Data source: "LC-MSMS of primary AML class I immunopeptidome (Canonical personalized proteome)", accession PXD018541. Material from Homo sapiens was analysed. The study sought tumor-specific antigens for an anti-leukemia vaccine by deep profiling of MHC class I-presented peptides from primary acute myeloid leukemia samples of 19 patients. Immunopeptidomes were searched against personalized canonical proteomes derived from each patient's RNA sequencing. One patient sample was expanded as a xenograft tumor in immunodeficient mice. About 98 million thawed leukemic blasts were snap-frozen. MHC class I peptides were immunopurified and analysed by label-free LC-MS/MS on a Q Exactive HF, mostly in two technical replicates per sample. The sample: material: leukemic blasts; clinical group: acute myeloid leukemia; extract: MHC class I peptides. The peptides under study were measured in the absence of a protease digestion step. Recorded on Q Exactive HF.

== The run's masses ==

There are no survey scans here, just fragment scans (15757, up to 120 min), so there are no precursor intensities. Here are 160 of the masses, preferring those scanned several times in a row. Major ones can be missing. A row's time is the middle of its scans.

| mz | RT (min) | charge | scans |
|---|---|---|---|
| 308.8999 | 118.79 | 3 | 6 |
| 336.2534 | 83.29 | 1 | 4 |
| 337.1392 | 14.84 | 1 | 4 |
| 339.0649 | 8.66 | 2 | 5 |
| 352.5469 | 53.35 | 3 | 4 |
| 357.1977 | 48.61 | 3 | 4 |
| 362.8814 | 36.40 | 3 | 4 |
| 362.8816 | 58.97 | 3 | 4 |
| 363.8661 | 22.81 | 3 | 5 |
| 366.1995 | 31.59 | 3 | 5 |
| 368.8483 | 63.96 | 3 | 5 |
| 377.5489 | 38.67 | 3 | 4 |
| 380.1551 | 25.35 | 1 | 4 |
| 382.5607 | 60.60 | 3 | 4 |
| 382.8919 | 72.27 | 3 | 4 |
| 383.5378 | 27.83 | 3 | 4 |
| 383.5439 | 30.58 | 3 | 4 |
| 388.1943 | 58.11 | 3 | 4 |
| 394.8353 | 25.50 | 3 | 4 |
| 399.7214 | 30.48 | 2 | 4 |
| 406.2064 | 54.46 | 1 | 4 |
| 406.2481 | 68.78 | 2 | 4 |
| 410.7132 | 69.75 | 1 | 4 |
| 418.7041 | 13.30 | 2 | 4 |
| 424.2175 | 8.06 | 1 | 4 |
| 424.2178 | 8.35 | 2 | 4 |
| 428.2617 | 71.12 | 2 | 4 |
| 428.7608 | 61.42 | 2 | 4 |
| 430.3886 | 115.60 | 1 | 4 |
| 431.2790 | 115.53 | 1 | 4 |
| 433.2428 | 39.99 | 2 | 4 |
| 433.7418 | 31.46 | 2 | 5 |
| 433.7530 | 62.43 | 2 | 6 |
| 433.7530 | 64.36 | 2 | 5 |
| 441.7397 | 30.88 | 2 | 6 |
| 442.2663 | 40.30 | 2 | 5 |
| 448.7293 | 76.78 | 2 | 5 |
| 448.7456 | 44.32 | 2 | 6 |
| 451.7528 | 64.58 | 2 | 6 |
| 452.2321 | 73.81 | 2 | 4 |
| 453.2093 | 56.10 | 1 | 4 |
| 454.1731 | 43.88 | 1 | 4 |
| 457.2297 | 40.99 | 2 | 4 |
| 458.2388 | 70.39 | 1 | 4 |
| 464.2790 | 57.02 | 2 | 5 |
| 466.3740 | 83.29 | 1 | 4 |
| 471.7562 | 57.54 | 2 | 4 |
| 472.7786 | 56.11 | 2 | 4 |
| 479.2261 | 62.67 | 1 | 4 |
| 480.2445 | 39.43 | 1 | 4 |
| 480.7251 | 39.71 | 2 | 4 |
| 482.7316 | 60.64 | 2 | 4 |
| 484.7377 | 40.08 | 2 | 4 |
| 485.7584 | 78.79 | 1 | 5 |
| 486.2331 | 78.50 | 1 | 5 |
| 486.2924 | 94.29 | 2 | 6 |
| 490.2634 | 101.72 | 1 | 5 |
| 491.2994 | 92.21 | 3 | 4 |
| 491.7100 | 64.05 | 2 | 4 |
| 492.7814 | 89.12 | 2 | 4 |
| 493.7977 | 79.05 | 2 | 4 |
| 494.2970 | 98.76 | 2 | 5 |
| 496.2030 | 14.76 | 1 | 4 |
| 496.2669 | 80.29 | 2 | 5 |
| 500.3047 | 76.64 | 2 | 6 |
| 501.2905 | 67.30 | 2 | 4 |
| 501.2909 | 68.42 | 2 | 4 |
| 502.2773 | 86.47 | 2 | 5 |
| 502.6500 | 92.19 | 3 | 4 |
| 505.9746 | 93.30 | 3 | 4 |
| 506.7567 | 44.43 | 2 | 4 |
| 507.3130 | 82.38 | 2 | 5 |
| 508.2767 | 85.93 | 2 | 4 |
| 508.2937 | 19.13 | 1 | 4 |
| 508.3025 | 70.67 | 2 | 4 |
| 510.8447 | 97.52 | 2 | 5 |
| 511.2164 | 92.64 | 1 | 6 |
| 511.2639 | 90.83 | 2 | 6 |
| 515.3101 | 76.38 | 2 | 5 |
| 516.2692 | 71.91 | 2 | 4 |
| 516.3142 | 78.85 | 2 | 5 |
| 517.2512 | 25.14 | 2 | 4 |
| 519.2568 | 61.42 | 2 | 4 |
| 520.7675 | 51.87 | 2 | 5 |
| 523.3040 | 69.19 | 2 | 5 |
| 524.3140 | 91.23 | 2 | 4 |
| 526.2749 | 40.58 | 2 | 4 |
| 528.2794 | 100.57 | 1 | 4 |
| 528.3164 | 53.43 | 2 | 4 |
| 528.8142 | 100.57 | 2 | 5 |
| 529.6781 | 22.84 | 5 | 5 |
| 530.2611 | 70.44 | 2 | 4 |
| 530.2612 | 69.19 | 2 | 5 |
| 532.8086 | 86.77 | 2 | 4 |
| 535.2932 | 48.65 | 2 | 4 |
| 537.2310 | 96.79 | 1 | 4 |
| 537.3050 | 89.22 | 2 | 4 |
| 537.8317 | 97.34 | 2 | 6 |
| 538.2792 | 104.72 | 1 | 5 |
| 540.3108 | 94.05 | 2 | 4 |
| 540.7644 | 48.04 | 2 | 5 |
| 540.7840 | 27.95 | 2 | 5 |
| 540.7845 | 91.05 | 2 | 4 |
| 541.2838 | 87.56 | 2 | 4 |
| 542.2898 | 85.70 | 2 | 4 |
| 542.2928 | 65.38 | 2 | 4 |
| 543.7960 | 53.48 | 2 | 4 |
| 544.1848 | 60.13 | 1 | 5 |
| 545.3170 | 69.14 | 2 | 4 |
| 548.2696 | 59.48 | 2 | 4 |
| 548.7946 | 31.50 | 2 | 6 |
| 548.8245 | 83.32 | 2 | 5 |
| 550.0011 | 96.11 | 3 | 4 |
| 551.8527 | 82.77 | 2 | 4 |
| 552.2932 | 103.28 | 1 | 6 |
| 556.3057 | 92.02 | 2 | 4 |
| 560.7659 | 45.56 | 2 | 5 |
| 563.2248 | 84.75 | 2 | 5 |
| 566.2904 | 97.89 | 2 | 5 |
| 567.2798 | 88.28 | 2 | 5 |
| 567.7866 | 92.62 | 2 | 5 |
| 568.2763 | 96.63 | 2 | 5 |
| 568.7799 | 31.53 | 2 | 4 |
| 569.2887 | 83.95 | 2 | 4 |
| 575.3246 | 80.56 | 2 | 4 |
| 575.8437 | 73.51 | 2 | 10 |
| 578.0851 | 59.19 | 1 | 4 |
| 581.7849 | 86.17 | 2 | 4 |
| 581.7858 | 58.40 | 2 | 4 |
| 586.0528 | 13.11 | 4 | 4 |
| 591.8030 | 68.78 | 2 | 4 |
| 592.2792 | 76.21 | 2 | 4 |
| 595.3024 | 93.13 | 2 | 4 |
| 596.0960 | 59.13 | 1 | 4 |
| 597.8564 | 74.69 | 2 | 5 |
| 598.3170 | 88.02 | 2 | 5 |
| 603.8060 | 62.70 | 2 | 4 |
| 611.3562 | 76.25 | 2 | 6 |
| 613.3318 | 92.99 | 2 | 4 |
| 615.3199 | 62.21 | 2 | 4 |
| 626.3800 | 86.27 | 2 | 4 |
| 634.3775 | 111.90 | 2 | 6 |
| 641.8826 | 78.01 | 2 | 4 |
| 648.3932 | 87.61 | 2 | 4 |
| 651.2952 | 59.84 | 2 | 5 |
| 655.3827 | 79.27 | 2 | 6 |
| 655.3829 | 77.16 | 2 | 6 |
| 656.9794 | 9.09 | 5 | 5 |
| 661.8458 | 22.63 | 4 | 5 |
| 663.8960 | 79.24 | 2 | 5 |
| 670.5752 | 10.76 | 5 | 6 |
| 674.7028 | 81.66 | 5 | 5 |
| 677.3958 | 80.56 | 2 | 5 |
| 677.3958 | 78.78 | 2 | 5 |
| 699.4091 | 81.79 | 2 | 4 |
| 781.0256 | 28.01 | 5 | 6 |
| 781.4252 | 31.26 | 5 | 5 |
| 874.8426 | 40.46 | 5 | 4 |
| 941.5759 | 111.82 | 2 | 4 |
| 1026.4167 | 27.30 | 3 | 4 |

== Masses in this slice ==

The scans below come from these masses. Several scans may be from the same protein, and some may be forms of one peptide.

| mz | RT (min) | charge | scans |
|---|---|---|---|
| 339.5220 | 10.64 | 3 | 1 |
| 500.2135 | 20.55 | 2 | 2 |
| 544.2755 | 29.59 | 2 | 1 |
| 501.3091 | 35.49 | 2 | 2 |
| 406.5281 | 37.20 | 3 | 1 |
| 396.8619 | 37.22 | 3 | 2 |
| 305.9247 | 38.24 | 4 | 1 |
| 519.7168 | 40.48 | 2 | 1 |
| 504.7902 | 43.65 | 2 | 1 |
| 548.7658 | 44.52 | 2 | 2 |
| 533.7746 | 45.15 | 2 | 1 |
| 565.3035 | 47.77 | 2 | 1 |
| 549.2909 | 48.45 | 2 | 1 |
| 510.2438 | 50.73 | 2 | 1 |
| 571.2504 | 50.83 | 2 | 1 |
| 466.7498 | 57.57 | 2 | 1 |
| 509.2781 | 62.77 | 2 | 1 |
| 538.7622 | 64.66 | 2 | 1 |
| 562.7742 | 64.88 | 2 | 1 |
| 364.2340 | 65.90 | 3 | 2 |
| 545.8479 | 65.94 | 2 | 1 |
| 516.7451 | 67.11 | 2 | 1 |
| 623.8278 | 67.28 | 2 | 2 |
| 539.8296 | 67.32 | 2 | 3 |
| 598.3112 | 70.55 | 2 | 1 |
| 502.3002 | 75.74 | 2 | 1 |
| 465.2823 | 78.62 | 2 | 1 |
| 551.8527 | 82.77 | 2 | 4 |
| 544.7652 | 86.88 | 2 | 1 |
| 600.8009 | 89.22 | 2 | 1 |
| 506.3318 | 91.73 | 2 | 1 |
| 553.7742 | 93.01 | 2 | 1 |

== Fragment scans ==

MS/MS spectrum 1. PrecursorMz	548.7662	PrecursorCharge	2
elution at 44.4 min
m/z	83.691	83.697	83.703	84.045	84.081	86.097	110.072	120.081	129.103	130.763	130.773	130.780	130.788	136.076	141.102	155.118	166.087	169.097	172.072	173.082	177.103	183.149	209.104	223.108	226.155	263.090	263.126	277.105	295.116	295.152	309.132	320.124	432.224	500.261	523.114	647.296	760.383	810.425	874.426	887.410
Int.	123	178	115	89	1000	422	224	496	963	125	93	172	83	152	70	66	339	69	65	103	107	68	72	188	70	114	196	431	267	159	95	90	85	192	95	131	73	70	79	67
First choice: KYAHM[+15.9949]INGF
Probability: 99%
Marked peaks: imm. K-NH3 = 84.081 | imm. L/I = 86.097 | imm. H = 110.072 | imm. F = 120.081 | imm. Y = 136.076 | y1 = 166.087 | y2 = 223.108 | y3-NH3 = 320.124 | y4-H2O = 432.224 | b4 = 500.261 | b5 = 647.296 | b6 = 760.383 | b7-CH4SO = 810.425 | b7 = 874.426

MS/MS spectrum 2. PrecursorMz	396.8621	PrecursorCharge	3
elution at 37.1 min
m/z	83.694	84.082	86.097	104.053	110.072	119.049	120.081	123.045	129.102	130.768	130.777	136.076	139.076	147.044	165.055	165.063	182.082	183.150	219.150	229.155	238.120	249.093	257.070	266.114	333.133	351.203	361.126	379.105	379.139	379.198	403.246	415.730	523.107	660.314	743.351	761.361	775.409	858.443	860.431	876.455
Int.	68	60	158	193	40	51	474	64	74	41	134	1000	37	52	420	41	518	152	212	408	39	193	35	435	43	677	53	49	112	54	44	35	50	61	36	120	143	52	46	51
First choice: FVRKEDMTY
Probability: 90%
Marked peaks: imm. K-NH3 = 84.082 | imm. M = 104.053 | imm. F = 120.081 | imm. Y = 136.076 | y1 = 182.082 | a2 = 219.150 | b6-H2O^2+ = 379.198 | b3 = 403.246 | b6 = 775.409

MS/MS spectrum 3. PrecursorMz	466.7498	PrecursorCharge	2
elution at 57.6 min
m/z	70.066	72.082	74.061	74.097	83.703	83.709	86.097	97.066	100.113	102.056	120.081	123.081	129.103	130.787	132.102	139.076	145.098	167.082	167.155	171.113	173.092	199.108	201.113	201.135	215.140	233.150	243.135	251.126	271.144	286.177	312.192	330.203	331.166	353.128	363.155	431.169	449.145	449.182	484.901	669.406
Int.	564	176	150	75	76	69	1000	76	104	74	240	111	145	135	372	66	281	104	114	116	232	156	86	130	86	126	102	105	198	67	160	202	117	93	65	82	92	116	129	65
First choice: TAIESTPTL
Probability: 85%
Marked peaks: imm. P = 70.066 | a1 = 74.061 | imm. L/I = 86.097 | imm. E = 102.056 | y1 = 132.102 | a2 = 145.098 | int(TP-CO) = 171.113 | b2 = 173.092 | int(TP) = 199.108 | y2-H2O = 215.140 | y2 = 233.150 | int(IE) = 243.135 | b3 = 286.177 | y3-H2O = 312.192 | y3 = 330.203

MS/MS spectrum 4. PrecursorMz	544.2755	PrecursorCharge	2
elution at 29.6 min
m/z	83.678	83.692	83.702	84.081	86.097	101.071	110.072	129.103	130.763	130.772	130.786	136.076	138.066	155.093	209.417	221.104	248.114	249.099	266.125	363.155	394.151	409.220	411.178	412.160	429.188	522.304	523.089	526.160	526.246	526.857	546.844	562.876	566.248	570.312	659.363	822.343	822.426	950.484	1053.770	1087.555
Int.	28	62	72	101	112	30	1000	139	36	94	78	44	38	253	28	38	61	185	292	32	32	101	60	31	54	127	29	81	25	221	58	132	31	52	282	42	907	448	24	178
First choice: HQYHIRAY
Probability: 99%
Marked peaks: imm. L/I = 86.097 | imm. Q = 101.071 | imm. H = 110.072 | imm. Y = 136.076 | b2-H2O = 248.114 | b2-NH3 = 249.099 | b2 = 266.125 | y3 = 409.220 | b3-H2O = 411.178 | b3-NH3 = 412.160 | b3 = 429.188 | y4 = 522.304 | b4 = 566.248 | int(YHIR) = 570.312 | y5 = 659.363 | y6 = 822.426 | y7 = 950.484

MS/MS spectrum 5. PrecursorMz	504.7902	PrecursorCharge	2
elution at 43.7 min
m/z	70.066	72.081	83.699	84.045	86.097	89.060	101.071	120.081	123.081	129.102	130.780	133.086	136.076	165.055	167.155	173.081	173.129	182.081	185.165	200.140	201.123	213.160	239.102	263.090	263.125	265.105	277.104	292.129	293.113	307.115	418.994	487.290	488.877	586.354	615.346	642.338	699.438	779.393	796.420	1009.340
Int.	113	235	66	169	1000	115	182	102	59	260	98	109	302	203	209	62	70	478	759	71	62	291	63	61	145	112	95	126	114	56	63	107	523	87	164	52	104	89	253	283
First choice: IVAKSSLQY
Probability: 99%
Marked peaks: imm. V = 72.081 | imm. Q-NH3 = 84.045 | imm. L/I = 86.097 | imm. Q = 101.071 | imm. Y = 136.076 | int(SL-CO) = 173.129 | y1 = 182.081 | a2 = 185.165 | int(AK) = 200.140 | int(SL) = 201.123 | b2 = 213.160 | y2-H2O = 292.129 | y2-NH3 = 293.113 | b6 = 586.354 | b7 = 699.438 | y7-NH3 = 779.393 | y7 = 796.420

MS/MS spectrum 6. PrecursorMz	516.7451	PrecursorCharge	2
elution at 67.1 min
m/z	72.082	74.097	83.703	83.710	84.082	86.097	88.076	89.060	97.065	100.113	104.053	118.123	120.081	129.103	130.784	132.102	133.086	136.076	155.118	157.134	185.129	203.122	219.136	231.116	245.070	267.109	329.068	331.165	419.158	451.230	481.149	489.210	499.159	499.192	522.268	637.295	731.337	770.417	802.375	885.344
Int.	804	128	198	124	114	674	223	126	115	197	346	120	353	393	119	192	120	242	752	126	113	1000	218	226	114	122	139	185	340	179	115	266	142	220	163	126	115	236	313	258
First choice: VMAIEHADF
Probability: 90%
Marked peaks: imm. V = 72.082 | imm. L/I = 86.097 | imm. M = 104.053 | imm. F = 120.081 | int(AI-CO) = 157.134 | int(AI) = 185.129 | a2 = 203.122 | b2 = 231.116 | int(EH) = 267.109 | int(AIEH) = 451.230 | y4 = 489.210 | y6 = 731.337 | y7 = 802.375

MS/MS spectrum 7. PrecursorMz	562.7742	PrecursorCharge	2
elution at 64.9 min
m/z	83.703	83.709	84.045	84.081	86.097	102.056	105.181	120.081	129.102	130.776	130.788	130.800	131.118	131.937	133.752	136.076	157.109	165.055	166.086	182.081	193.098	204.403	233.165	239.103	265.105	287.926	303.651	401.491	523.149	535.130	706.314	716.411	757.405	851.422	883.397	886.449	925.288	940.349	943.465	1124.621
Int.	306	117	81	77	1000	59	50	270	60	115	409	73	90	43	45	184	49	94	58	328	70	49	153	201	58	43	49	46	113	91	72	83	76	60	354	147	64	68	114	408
First choice: IQMRDLEGY
Probability: 99%
Marked peaks: imm. E-H2O = 84.045 | imm. L/I = 86.097 | imm. E = 102.056 | imm. Y = 136.076 | y1 = 182.081 | y2 = 239.103 | b6 = 757.405 | y7 = 883.397 | b7 = 886.449 | b8 = 943.465

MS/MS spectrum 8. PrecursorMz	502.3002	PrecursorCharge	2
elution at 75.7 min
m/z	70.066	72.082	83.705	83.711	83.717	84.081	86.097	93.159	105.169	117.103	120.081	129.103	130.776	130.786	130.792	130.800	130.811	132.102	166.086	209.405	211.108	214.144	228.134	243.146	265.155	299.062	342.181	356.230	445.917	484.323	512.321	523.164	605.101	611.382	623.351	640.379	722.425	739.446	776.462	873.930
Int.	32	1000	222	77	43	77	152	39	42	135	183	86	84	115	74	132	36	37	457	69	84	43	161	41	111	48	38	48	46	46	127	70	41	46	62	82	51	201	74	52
First choice: VQNKLGVVF
Probability: 99%
Marked peaks: imm. V = 72.082 | imm. K-NH3 = 84.081 | imm. L/I = 86.097 | imm. F = 120.081 | y1 = 166.086 | b2-NH3 = 211.108 | b2 = 228.134 | int(NK) = 243.146 | y2 = 265.155 | b3 = 342.181 | int(NKL) = 356.230 | b6-NH3 = 623.351 | b6 = 640.379 | b7-NH3 = 722.425 | b7 = 739.446 | y7 = 776.462

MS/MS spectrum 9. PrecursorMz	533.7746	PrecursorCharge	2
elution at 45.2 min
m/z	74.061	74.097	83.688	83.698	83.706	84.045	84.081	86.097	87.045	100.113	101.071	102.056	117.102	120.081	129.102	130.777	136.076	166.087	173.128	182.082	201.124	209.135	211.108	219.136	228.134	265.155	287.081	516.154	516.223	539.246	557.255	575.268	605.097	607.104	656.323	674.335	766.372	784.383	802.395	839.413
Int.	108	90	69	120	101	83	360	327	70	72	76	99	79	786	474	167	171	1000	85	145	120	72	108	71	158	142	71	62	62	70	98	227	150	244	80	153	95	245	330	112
First choice: VQKEESTVF
Probability: 90%
Marked peaks: imm. T = 74.061 | imm. E-H2O = 84.045 | imm. K-NH3 = 84.081 | imm. Q = 101.071 | imm. E = 102.056 | imm. F = 120.081 | y1 = 166.087 | int(TV-CO) = 173.128 | int(TV) = 201.124 | b2-NH3 = 211.108 | b2 = 228.134 | y2 = 265.155 | b7-H2O = 784.383 | b7 = 802.395 | y7 = 839.413

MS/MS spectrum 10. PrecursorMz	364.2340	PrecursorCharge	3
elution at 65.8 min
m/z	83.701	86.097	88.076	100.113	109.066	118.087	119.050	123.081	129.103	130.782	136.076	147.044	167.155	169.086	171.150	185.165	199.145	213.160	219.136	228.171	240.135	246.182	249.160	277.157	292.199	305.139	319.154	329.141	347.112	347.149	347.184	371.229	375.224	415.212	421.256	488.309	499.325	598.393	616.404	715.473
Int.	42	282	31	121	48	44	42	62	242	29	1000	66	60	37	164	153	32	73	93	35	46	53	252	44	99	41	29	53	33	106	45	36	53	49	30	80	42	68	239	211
First choice: YLVVKIEKV
Probability: 99%
Marked peaks: imm. L/I = 86.097 | y1 = 118.087 | imm. Y = 136.076 | int(VV-CO) = 171.150 | int(LV-CO) = 185.165 | int(VV) = 199.145 | int(LV) = 213.160 | y2-H2O = 228.171 | y2 = 246.182 | a2 = 249.160 | b2 = 277.157 | int(KIE) = 371.229 | y3 = 375.224 | y4 = 488.309 | int(KIEK) = 499.325 | y5-H2O = 598.393 | y5 = 616.404 | y6 = 715.473

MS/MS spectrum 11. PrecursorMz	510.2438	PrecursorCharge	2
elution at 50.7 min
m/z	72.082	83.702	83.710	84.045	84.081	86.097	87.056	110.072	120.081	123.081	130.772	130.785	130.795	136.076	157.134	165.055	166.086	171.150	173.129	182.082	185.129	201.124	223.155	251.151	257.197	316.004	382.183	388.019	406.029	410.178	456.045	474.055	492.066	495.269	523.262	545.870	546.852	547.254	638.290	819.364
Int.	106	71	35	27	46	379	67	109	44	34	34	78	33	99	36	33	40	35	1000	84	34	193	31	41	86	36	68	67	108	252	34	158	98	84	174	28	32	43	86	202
First choice: SLSNAHIDY
Probability: 90%
Marked peaks: imm. L/I = 86.097 | imm. N = 87.056 | imm. H = 110.072 | imm. Y = 136.076 | a2 = 173.129 | y1 = 182.082 | b2 = 201.124 | int(HI-CO) = 223.155 | int(HI) = 251.151 | int(SNAH) = 410.178 | y4 = 547.254 | y7 = 819.364

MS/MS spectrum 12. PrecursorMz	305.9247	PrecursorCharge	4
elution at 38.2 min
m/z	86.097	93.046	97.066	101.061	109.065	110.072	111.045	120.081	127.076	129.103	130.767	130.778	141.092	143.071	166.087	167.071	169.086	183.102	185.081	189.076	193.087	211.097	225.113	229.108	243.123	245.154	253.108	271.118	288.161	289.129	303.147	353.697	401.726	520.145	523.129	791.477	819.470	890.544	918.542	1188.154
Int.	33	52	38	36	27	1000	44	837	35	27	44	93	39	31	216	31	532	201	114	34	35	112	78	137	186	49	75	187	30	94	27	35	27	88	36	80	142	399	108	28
First choice: HQRRQLVHF
Probability: 99%
Marked peaks: imm. L/I = 86.097 | imm. H = 110.072 | imm. F = 120.081 | y1 = 166.087 | y2 = 303.147 | b5^2+ = 353.697 | b6-NH3^2+ = 401.726 | a6 = 791.477 | b6 = 819.470 | a7 = 890.544 | b7 = 918.542

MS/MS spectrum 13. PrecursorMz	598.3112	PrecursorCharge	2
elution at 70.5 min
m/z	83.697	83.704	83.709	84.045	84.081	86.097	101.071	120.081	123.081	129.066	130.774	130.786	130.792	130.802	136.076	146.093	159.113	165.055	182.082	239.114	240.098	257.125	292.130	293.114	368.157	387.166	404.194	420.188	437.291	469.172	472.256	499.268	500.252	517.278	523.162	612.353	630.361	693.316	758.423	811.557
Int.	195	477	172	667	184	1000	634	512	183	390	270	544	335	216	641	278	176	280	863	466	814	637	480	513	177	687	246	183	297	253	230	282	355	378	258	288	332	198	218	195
First choice: QQFLIQQQY
Probability: 99%
Marked peaks: imm. Q-NH3 = 84.045 | imm. L/I = 86.097 | a1 = 101.071 | imm. F = 120.081 | imm. Y = 136.076 | y1 = 182.082 | b2-H2O = 239.114 | b2-NH3 = 240.098 | b2 = 257.125 | y2-H2O = 292.130 | y2-NH3 = 293.114 | b3-NH3 = 387.166 | b3 = 404.194 | y3-H2O = 420.188 | b4-H2O = 499.268 | b4-NH3 = 500.252 | b4 = 517.278 | b5-H2O = 612.353 | b5 = 630.361 | b6 = 758.423

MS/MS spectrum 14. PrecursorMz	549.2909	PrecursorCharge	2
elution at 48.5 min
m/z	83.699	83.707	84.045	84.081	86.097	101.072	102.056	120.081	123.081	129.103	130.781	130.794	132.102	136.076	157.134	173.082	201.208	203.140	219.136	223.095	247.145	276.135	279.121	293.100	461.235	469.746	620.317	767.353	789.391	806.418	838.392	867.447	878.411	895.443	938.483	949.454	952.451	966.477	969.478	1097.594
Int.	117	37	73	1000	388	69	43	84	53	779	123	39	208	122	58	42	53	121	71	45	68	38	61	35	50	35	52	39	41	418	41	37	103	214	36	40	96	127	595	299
First choice: KYGRDFQAI
Probability: 99%
Marked peaks: imm. Q-NH3 = 84.045 | imm. K-NH3 = 84.081 | imm. L/I = 86.097 | imm. Q = 101.072 | imm. F = 120.081 | y1 = 132.102 | imm. Y = 136.076 | y2 = 203.140 | int(FQ) = 276.135 | b5 = 620.317 | y7-NH3 = 789.391 | y7 = 806.418 | a7 = 867.447 | b7-NH3 = 878.411 | b7 = 895.443 | a8 = 938.483 | b8-NH3 = 949.454 | y8-NH3 = 952.451 | b8 = 966.477 | y8 = 969.478

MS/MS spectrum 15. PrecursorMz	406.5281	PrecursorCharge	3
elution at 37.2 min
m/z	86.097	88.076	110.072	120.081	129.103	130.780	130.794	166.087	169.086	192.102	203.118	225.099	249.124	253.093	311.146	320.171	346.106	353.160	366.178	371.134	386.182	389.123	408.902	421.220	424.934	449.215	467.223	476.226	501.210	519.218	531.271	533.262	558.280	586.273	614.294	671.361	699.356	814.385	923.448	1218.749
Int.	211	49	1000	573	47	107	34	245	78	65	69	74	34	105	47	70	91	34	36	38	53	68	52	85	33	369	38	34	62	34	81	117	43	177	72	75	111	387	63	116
First choice: RYEHIDHTF
Probability: 99%
Marked peaks: imm. L/I = 86.097 | imm. H = 110.072 | imm. F = 120.081 | y1 = 166.087 | int(DH-CO) = 225.099 | y2-H2O = 249.124 | int(DH) = 253.093 | b2 = 320.171 | int(HID) = 366.178 | y3-H2O = 386.182 | a3 = 421.220 | b3 = 449.215 | b7-H2O^2+ = 467.223 | b7^2+ = 476.226 | y4-H2O = 501.210 | y4 = 519.218 | a4 = 558.280 | b4 = 586.273 | y5-H2O = 614.294 | a5 = 671.361 | b5 = 699.356 | b6 = 814.385

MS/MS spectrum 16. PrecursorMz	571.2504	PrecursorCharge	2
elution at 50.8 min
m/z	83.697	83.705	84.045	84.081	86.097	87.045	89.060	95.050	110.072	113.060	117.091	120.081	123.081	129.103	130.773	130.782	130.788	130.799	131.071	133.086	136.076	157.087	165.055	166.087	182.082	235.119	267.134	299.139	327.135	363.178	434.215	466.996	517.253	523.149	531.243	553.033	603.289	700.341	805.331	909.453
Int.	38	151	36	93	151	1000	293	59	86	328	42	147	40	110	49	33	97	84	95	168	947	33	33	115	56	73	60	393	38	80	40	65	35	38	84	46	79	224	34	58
First choice: YYDPHQATF
Probability: 99%
Marked peaks: imm. Q-NH3 = 84.045 | imm. H = 110.072 | imm. F = 120.081 | imm. Y = 136.076 | y1 = 166.087 | y2 = 267.134 | a2 = 299.139 | b2 = 327.135 | int(PHQ) = 363.178 | int(PHQA) = 434.215 | y5 = 603.289 | y6 = 700.341

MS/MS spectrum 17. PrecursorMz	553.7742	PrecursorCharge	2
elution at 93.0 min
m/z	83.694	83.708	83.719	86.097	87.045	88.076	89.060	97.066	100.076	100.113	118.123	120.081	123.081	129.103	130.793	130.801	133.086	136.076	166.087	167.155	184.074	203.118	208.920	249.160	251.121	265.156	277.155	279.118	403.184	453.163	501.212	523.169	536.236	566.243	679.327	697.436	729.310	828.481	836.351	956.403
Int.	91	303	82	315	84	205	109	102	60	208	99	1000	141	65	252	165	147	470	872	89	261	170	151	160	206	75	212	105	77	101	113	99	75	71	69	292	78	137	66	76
First choice: IYISSDYVF
Probability: 55%
Alternative assignments: LYSDSYLVF (confidence 25%)
More than one sequence is compatible with the scan.
Marked peaks (top candidate): imm. L/I = 86.097 | imm. F = 120.081 | imm. Y = 136.076 | y1 = 166.087 | a2 = 249.160 | y2 = 265.156 | b2 = 277.155 | int(ISSD) = 403.184 | int(SSDY) = 453.163 | b6 = 679.327

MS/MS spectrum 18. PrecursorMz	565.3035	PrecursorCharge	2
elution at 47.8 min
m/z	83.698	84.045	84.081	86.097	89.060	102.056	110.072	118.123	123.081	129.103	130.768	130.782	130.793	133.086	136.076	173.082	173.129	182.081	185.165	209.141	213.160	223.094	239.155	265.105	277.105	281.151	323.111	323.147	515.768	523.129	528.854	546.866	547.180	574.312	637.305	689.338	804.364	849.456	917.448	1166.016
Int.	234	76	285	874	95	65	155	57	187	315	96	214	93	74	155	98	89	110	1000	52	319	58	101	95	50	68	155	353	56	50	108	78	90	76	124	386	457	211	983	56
First choice: VIIDDRHVY
Probability: 99%
Marked peaks: imm. L/I = 86.097 | imm. H = 110.072 | imm. Y = 136.076 | y1 = 182.081 | a2 = 185.165 | b2 = 213.160 | y2 = 281.151 | y8^2+ = 515.768 | y4 = 574.312 | y5 = 689.338 | y6 = 804.364 | b7 = 849.456 | y7 = 917.448

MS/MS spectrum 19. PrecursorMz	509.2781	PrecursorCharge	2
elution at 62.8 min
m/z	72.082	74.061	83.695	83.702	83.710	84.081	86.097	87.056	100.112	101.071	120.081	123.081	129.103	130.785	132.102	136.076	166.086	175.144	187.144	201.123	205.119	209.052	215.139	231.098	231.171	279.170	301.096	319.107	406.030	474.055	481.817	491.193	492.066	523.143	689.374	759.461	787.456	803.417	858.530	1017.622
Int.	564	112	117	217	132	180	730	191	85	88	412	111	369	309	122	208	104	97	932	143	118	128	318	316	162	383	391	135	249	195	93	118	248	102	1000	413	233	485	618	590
First choice: TLNPNGVRF
Probability: 90%
Marked peaks: imm. V = 72.082 | a1 = 74.061 | imm. L/I = 86.097 | imm. N = 87.056 | imm. F = 120.081 | y1 = 166.086 | a2 = 187.144 | b2 = 215.139 | y6 = 689.374 | y7 = 803.417

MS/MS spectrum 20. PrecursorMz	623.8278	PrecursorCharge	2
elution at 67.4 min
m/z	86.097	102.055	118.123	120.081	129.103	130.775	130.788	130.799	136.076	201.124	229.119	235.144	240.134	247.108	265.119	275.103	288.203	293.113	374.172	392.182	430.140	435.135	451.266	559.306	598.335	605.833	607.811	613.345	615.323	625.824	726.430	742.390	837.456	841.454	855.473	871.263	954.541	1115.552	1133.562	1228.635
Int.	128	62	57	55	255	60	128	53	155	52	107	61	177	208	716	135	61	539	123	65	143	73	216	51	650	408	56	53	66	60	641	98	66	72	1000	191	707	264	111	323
First choice: EYVEKFYRI
Probability: 99%
Marked peaks: imm. L/I = 86.097 | a1 = 102.055 | imm. F = 120.081 | imm. Y = 136.076 | int(VE-CO) = 201.124 | int(VE) = 229.119 | a2 = 265.119 | b2-H2O = 275.103 | y2 = 288.203 | b2 = 293.113 | b3-H2O = 374.172 | b3 = 392.182 | y3 = 451.266 | y8^2+ = 559.306 | y4 = 598.335 | y5 = 726.430 | y6-H2O = 837.456 | y6 = 855.473 | y7 = 954.541 | b8 = 1115.552

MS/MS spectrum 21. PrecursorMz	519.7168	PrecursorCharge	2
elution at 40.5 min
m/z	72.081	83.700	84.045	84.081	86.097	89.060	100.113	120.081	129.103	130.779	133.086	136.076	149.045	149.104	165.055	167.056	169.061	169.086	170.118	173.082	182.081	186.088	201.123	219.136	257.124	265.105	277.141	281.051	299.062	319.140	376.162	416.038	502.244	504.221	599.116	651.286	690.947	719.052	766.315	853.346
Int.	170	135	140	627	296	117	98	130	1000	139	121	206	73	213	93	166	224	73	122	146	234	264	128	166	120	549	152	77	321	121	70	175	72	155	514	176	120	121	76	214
First choice: GQSDFGAGHY
Probability: 99%
Marked peaks: imm. Q-NH3 = 84.045 | imm. F = 120.081 | imm. Y = 136.076 | b2-NH3 = 169.061 | y1 = 182.081 | b2 = 186.088 | y2 = 319.140 | y3 = 376.162 | y5 = 504.221 | y6 = 651.286 | y7 = 766.315 | y8 = 853.346

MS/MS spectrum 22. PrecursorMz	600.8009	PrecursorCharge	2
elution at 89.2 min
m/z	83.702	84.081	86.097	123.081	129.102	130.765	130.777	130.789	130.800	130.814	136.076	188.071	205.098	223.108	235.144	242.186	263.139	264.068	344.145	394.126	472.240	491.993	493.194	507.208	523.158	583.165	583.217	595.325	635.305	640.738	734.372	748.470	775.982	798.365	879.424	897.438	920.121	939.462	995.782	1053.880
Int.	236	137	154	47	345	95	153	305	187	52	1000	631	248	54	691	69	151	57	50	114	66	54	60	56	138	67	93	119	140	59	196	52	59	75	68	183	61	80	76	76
First choice: VYDDLKYVW
Probability: 99%
Marked peaks: imm. K-NH3 = 84.081 | imm. L/I = 86.097 | imm. Y = 136.076 | y1 = 205.098 | a2 = 235.144 | int(LK) = 242.186 | b2 = 263.139 | int(DDL) = 344.145 | int(YDD) = 394.126 | int(DDLK) = 472.240 | b4 = 493.194 | int(YDDL) = 507.208 | y4 = 595.325 | b6 = 734.372 | b7-H2O = 879.424 | b7 = 897.438

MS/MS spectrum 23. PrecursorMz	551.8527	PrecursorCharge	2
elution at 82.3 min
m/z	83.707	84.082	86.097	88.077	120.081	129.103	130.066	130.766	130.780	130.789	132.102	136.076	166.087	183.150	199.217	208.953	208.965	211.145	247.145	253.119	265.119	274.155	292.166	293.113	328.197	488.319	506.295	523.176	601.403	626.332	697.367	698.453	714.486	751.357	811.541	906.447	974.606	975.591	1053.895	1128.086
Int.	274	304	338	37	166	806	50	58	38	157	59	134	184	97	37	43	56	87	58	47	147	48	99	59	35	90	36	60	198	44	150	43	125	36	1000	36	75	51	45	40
First choice: KYPLLISRI
Probability: 99%
Marked peaks: imm. K-NH3 = 84.082 | imm. L/I = 86.097 | y1 = 132.102 | imm. Y = 136.076 | b2-H2O = 274.155 | b2 = 292.166 | y4 = 488.319 | y5 = 601.403 | y6 = 714.486 | y7 = 811.541 | y8 = 974.606

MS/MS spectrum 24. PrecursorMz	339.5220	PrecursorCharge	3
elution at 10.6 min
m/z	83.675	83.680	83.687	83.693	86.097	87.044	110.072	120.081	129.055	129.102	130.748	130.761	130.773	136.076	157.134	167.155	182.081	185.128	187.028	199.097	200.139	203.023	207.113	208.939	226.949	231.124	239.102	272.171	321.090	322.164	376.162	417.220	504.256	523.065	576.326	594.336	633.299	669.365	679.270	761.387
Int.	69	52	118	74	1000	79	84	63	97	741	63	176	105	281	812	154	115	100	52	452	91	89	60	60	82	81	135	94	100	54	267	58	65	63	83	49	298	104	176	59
First choice: AIAKEKHGY
Probability: 99%
Marked peaks: imm. L/I = 86.097 | imm. H = 110.072 | imm. Y = 136.076 | a2 = 157.134 | y1 = 182.081 | b2 = 185.128 | int(AK) = 200.139 | y2 = 239.102 | y3 = 376.162 | y4 = 504.256 | y5 = 633.299 | y6 = 761.387

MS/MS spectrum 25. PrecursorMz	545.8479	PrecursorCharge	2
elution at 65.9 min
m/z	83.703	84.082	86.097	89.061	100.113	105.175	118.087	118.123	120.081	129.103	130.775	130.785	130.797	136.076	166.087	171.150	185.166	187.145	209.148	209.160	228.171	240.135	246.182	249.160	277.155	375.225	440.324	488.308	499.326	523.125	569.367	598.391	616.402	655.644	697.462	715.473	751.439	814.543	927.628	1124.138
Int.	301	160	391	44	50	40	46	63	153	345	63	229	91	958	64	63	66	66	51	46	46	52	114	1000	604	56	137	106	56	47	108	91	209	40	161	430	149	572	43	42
The same neutral mass as scan 10, in a different charge state and at about the same time. The peaks in common include that scan's b2, y1, y2, y3, y4, y5 and y6.
First choice: YLVVKIEKV
Probability: 99%
Marked peaks: imm. K-NH3 = 84.082 | imm. L/I = 86.097 | y1 = 118.087 | imm. Y = 136.076 | y2-H2O = 228.171 | y2 = 246.182 | a2 = 249.160 | b2 = 277.155 | y3 = 375.225 | int(LVVK) = 440.324 | y4 = 488.308 | int(KIEK) = 499.326 | y5-H2O = 598.391 | y5 = 616.402 | y6-H2O = 697.462 | y6 = 715.473 | y7 = 814.543 | y8 = 927.628

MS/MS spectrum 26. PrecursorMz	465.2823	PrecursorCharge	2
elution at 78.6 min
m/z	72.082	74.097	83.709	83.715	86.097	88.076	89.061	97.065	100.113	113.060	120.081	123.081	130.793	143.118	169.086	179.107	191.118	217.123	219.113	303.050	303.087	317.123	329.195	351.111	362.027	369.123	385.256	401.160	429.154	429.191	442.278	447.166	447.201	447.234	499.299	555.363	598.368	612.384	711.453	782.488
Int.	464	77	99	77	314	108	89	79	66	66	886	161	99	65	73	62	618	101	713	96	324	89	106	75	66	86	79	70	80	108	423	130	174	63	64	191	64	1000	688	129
First choice: FAVGLGPRL
Probability: 99%
Marked peaks: imm. V = 72.082 | imm. L/I = 86.097 | imm. F = 120.081 | a2 = 191.118 | b2 = 219.113 | y3 = 385.256 | y4 = 442.278 | y5 = 555.363 | y6 = 612.384 | y7 = 711.453 | y8 = 782.488

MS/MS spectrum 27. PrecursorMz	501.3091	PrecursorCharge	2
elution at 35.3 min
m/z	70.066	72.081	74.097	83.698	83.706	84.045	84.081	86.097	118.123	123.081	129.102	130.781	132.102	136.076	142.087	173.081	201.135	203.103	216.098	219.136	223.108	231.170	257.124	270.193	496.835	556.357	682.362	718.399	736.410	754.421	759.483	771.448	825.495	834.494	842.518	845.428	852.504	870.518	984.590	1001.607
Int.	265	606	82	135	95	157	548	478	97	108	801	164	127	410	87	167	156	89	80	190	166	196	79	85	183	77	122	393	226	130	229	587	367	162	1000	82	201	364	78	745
First choice: RLKASSQVL
Probability: 99%
Marked peaks: imm. V = 72.081 | imm. Q-NH3 = 84.045 | imm. K-NH3 = 84.081 | imm. L/I = 86.097 | y1 = 132.102 | y2 = 231.170 | b2 = 270.193 | b5 = 556.357 | b7-NH3 = 754.421 | b7 = 771.448 | a8 = 842.518 | b8-H2O = 852.504 | b8 = 870.518 | precursor = 1001.607

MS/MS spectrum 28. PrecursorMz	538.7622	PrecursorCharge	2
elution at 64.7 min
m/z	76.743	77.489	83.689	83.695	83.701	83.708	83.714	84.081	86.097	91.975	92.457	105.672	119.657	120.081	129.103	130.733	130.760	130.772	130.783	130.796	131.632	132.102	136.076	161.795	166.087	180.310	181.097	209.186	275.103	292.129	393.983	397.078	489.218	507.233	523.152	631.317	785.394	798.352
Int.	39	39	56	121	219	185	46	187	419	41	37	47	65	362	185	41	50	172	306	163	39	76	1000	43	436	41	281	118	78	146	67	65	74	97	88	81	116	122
First choice: YQGPHNTLF
Probability: 98%
Marked peaks: imm. L/I = 86.097 | imm. F = 120.081 | imm. Y = 136.076 | y1 = 166.087 | b2-NH3 = 275.103 | b2 = 292.129 | y5 = 631.317 | y7 = 785.394 | b7 = 798.352

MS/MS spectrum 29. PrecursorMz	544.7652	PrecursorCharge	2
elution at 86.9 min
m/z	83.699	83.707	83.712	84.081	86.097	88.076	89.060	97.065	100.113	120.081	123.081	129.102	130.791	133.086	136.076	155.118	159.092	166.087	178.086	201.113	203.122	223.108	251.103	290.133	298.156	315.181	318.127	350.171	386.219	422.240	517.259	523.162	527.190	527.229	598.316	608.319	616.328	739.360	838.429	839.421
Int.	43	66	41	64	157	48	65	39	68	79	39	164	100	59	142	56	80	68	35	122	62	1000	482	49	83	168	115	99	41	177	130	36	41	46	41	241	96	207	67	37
First choice: SYVMWKAGF
Probability: 99%
Marked peaks: imm. K-NH3 = 84.081 | imm. F = 120.081 | imm. Y = 136.076 | imm. W = 159.092 | y1 = 166.087 | y2 = 223.108 | b2 = 251.103 | int(MW-CO) = 290.133 | int(WK) = 315.181 | int(MW) = 318.127 | b3 = 350.171 | int(WKA) = 386.219 | y4 = 422.240 | int(MWKA) = 517.259 | y5 = 608.319 | y6 = 739.360 | y7 = 838.429

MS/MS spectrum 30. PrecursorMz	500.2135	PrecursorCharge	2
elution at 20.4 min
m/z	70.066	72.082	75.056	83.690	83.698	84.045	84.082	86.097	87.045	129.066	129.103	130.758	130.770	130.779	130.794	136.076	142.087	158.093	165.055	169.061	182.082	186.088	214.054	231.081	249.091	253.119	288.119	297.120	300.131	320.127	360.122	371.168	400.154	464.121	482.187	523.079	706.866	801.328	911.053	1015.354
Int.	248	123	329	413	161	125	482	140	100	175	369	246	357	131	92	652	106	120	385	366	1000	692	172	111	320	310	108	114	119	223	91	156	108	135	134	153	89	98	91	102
First choice: GQNAQTM[+15.9949]AY
Probability: 99%
Marked peaks: imm. Q-NH3 = 84.045 | imm. Y = 136.076 | a2 = 158.093 | b2-NH3 = 169.061 | y1 = 182.082 | b2 = 186.088 | y2 = 253.119 | b3 = 300.131 | int(TM[+15.9949]A) = 320.127 | b4 = 371.168 | y3 = 400.154 | b8-NH3 = 801.328

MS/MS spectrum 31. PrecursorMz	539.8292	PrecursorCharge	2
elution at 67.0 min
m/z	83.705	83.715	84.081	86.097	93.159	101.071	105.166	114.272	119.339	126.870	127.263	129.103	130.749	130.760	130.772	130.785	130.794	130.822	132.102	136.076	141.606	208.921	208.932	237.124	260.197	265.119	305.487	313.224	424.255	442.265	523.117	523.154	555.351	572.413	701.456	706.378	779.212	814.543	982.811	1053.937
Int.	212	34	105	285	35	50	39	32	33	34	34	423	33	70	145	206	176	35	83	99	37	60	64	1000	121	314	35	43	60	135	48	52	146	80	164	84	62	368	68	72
First choice: TYLEKAIKI
Probability: 99%
Marked peaks: imm. K-NH3 = 84.081 | imm. L/I = 86.097 | y1 = 132.102 | imm. Y = 136.076 | a2 = 237.124 | y2 = 260.197 | b2 = 265.119 | int(KAI) = 313.224 | int(LEKA) = 442.265 | y5 = 572.413 | y6 = 701.456 | b6 = 706.378 | y7 = 814.543

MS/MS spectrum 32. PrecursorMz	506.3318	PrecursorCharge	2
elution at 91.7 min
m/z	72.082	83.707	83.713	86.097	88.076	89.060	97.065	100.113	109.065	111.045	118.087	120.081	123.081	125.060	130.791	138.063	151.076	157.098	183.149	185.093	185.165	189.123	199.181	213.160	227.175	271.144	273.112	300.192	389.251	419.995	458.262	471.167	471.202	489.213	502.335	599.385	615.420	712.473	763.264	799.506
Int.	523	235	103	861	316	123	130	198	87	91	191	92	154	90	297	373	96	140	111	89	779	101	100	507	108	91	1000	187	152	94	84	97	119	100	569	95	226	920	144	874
First choice: VLSPILTRL
Probability: 99%
Marked peaks: imm. V = 72.082 | imm. L/I = 86.097 | int(SP-CO) = 157.098 | int(SP) = 185.093 | a2 = 185.165 | int(IL-CO) = 199.181 | b2 = 213.160 | int(IL) = 227.175 | b3 = 300.192 | y3 = 389.251 | y4 = 502.335 | y5 = 615.420 | y6 = 712.473 | y7 = 799.506

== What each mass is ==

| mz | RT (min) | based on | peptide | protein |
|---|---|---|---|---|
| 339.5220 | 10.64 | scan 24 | AIAKEKHGY | RCOR1 (or a close relative) |
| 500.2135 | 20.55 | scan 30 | GQNAQTM[+15.9949]AY | CSDE1 |
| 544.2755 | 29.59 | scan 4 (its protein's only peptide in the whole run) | HQYHIRAY | GLUL (rests on one peptide) |
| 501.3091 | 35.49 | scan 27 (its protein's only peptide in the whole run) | RLKASSQVL | SLC4A1AP (rests on one peptide) |
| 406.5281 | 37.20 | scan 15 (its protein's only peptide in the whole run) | RYEHIDHTF | CSF2RB (rests on one peptide) |
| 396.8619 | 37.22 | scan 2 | FVRKEDMTY | SRSF1 |
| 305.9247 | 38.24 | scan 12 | HQRRQLVHF | OGFR |
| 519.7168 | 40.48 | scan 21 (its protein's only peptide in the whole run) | GQSDFGAGHY | KAT6B (rests on one peptide) |
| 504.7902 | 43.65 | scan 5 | IVAKSSLQY | GART |
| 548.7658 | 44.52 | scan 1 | KYAHM[+15.9949]INGF | ADSS2 |
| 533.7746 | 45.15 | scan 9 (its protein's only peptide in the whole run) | VQKEESTVF | SBF1 (rests on one peptide) |
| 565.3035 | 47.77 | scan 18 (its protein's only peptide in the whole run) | VIIDDRHVY | FIG4 (rests on one peptide) |
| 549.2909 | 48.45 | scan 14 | KYGRDFQAI | RCOR1 |
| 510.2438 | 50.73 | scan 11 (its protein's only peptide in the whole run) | SLSNAHIDY | HCFC1 (rests on one peptide) |
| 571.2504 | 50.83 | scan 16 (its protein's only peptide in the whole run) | YYDPHQATF | PCNX1 (rests on one peptide) |
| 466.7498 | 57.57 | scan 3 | TAIESTPTL | NAA15 |
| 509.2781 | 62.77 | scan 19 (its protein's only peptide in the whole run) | TLNPNGVRF | AACS (rests on one peptide) |
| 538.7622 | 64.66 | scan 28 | YQGPHNTLF | ITGA4 |
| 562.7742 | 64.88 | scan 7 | IQMRDLEGY | NAA15 (or a close relative) |
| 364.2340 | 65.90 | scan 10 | YLVVKIEKV | DOCK8 |
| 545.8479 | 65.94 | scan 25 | YLVVKIEKV | DOCK8 |
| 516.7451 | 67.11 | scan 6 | VMAIEHADF | CCT2 |
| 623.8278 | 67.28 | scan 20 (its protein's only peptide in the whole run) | EYVEKFYRI | RAD50 (rests on one peptide) |
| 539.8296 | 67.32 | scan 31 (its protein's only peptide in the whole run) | TYLEKAIKI | USP7 (rests on one peptide) |
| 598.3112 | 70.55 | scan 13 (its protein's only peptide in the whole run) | QQFLIQQQY | GIGYF2 (rests on one peptide) |
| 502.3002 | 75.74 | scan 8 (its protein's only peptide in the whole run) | VQNKLGVVF | INPPL1 (rests on one peptide) |
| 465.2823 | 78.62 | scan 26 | FAVGLGPRL | CPT1A |
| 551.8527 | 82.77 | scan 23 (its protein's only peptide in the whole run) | KYPLLISRI | ARHGEF2 (rests on one peptide) |
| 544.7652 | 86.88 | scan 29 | SYVMWKAGF | ITGA4 |
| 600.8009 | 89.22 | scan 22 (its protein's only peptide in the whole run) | VYDDLKYVW | RENBP (rests on one peptide) |
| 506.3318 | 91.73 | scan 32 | VLSPILTRL | MEST |
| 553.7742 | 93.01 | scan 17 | IYISSDYVF (uncertain) | - |

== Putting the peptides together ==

- Scans 3 and 7: 2 peptides of N-alpha-acetyltransferase 15, NatA auxiliary subunit (NAA15, Q9BXJ9). These scans cover residues 125-133 and 399-407 of its 866 residues. 1 of the peptides could also come from a close relative.
- Scans 14 and 24: 2 peptides of REST corepressor 1 (RCOR1, Q9UKL0). These scans cover residues 154-162 and 400-408 of its 485 residues. 1 of the peptides could also come from a close relative.
- Scans 28 and 29: 2 peptides of Integrin alpha-4 (ITGA4, P13612). These scans cover residues 44-52 and 996-1004 of its 1032 residues.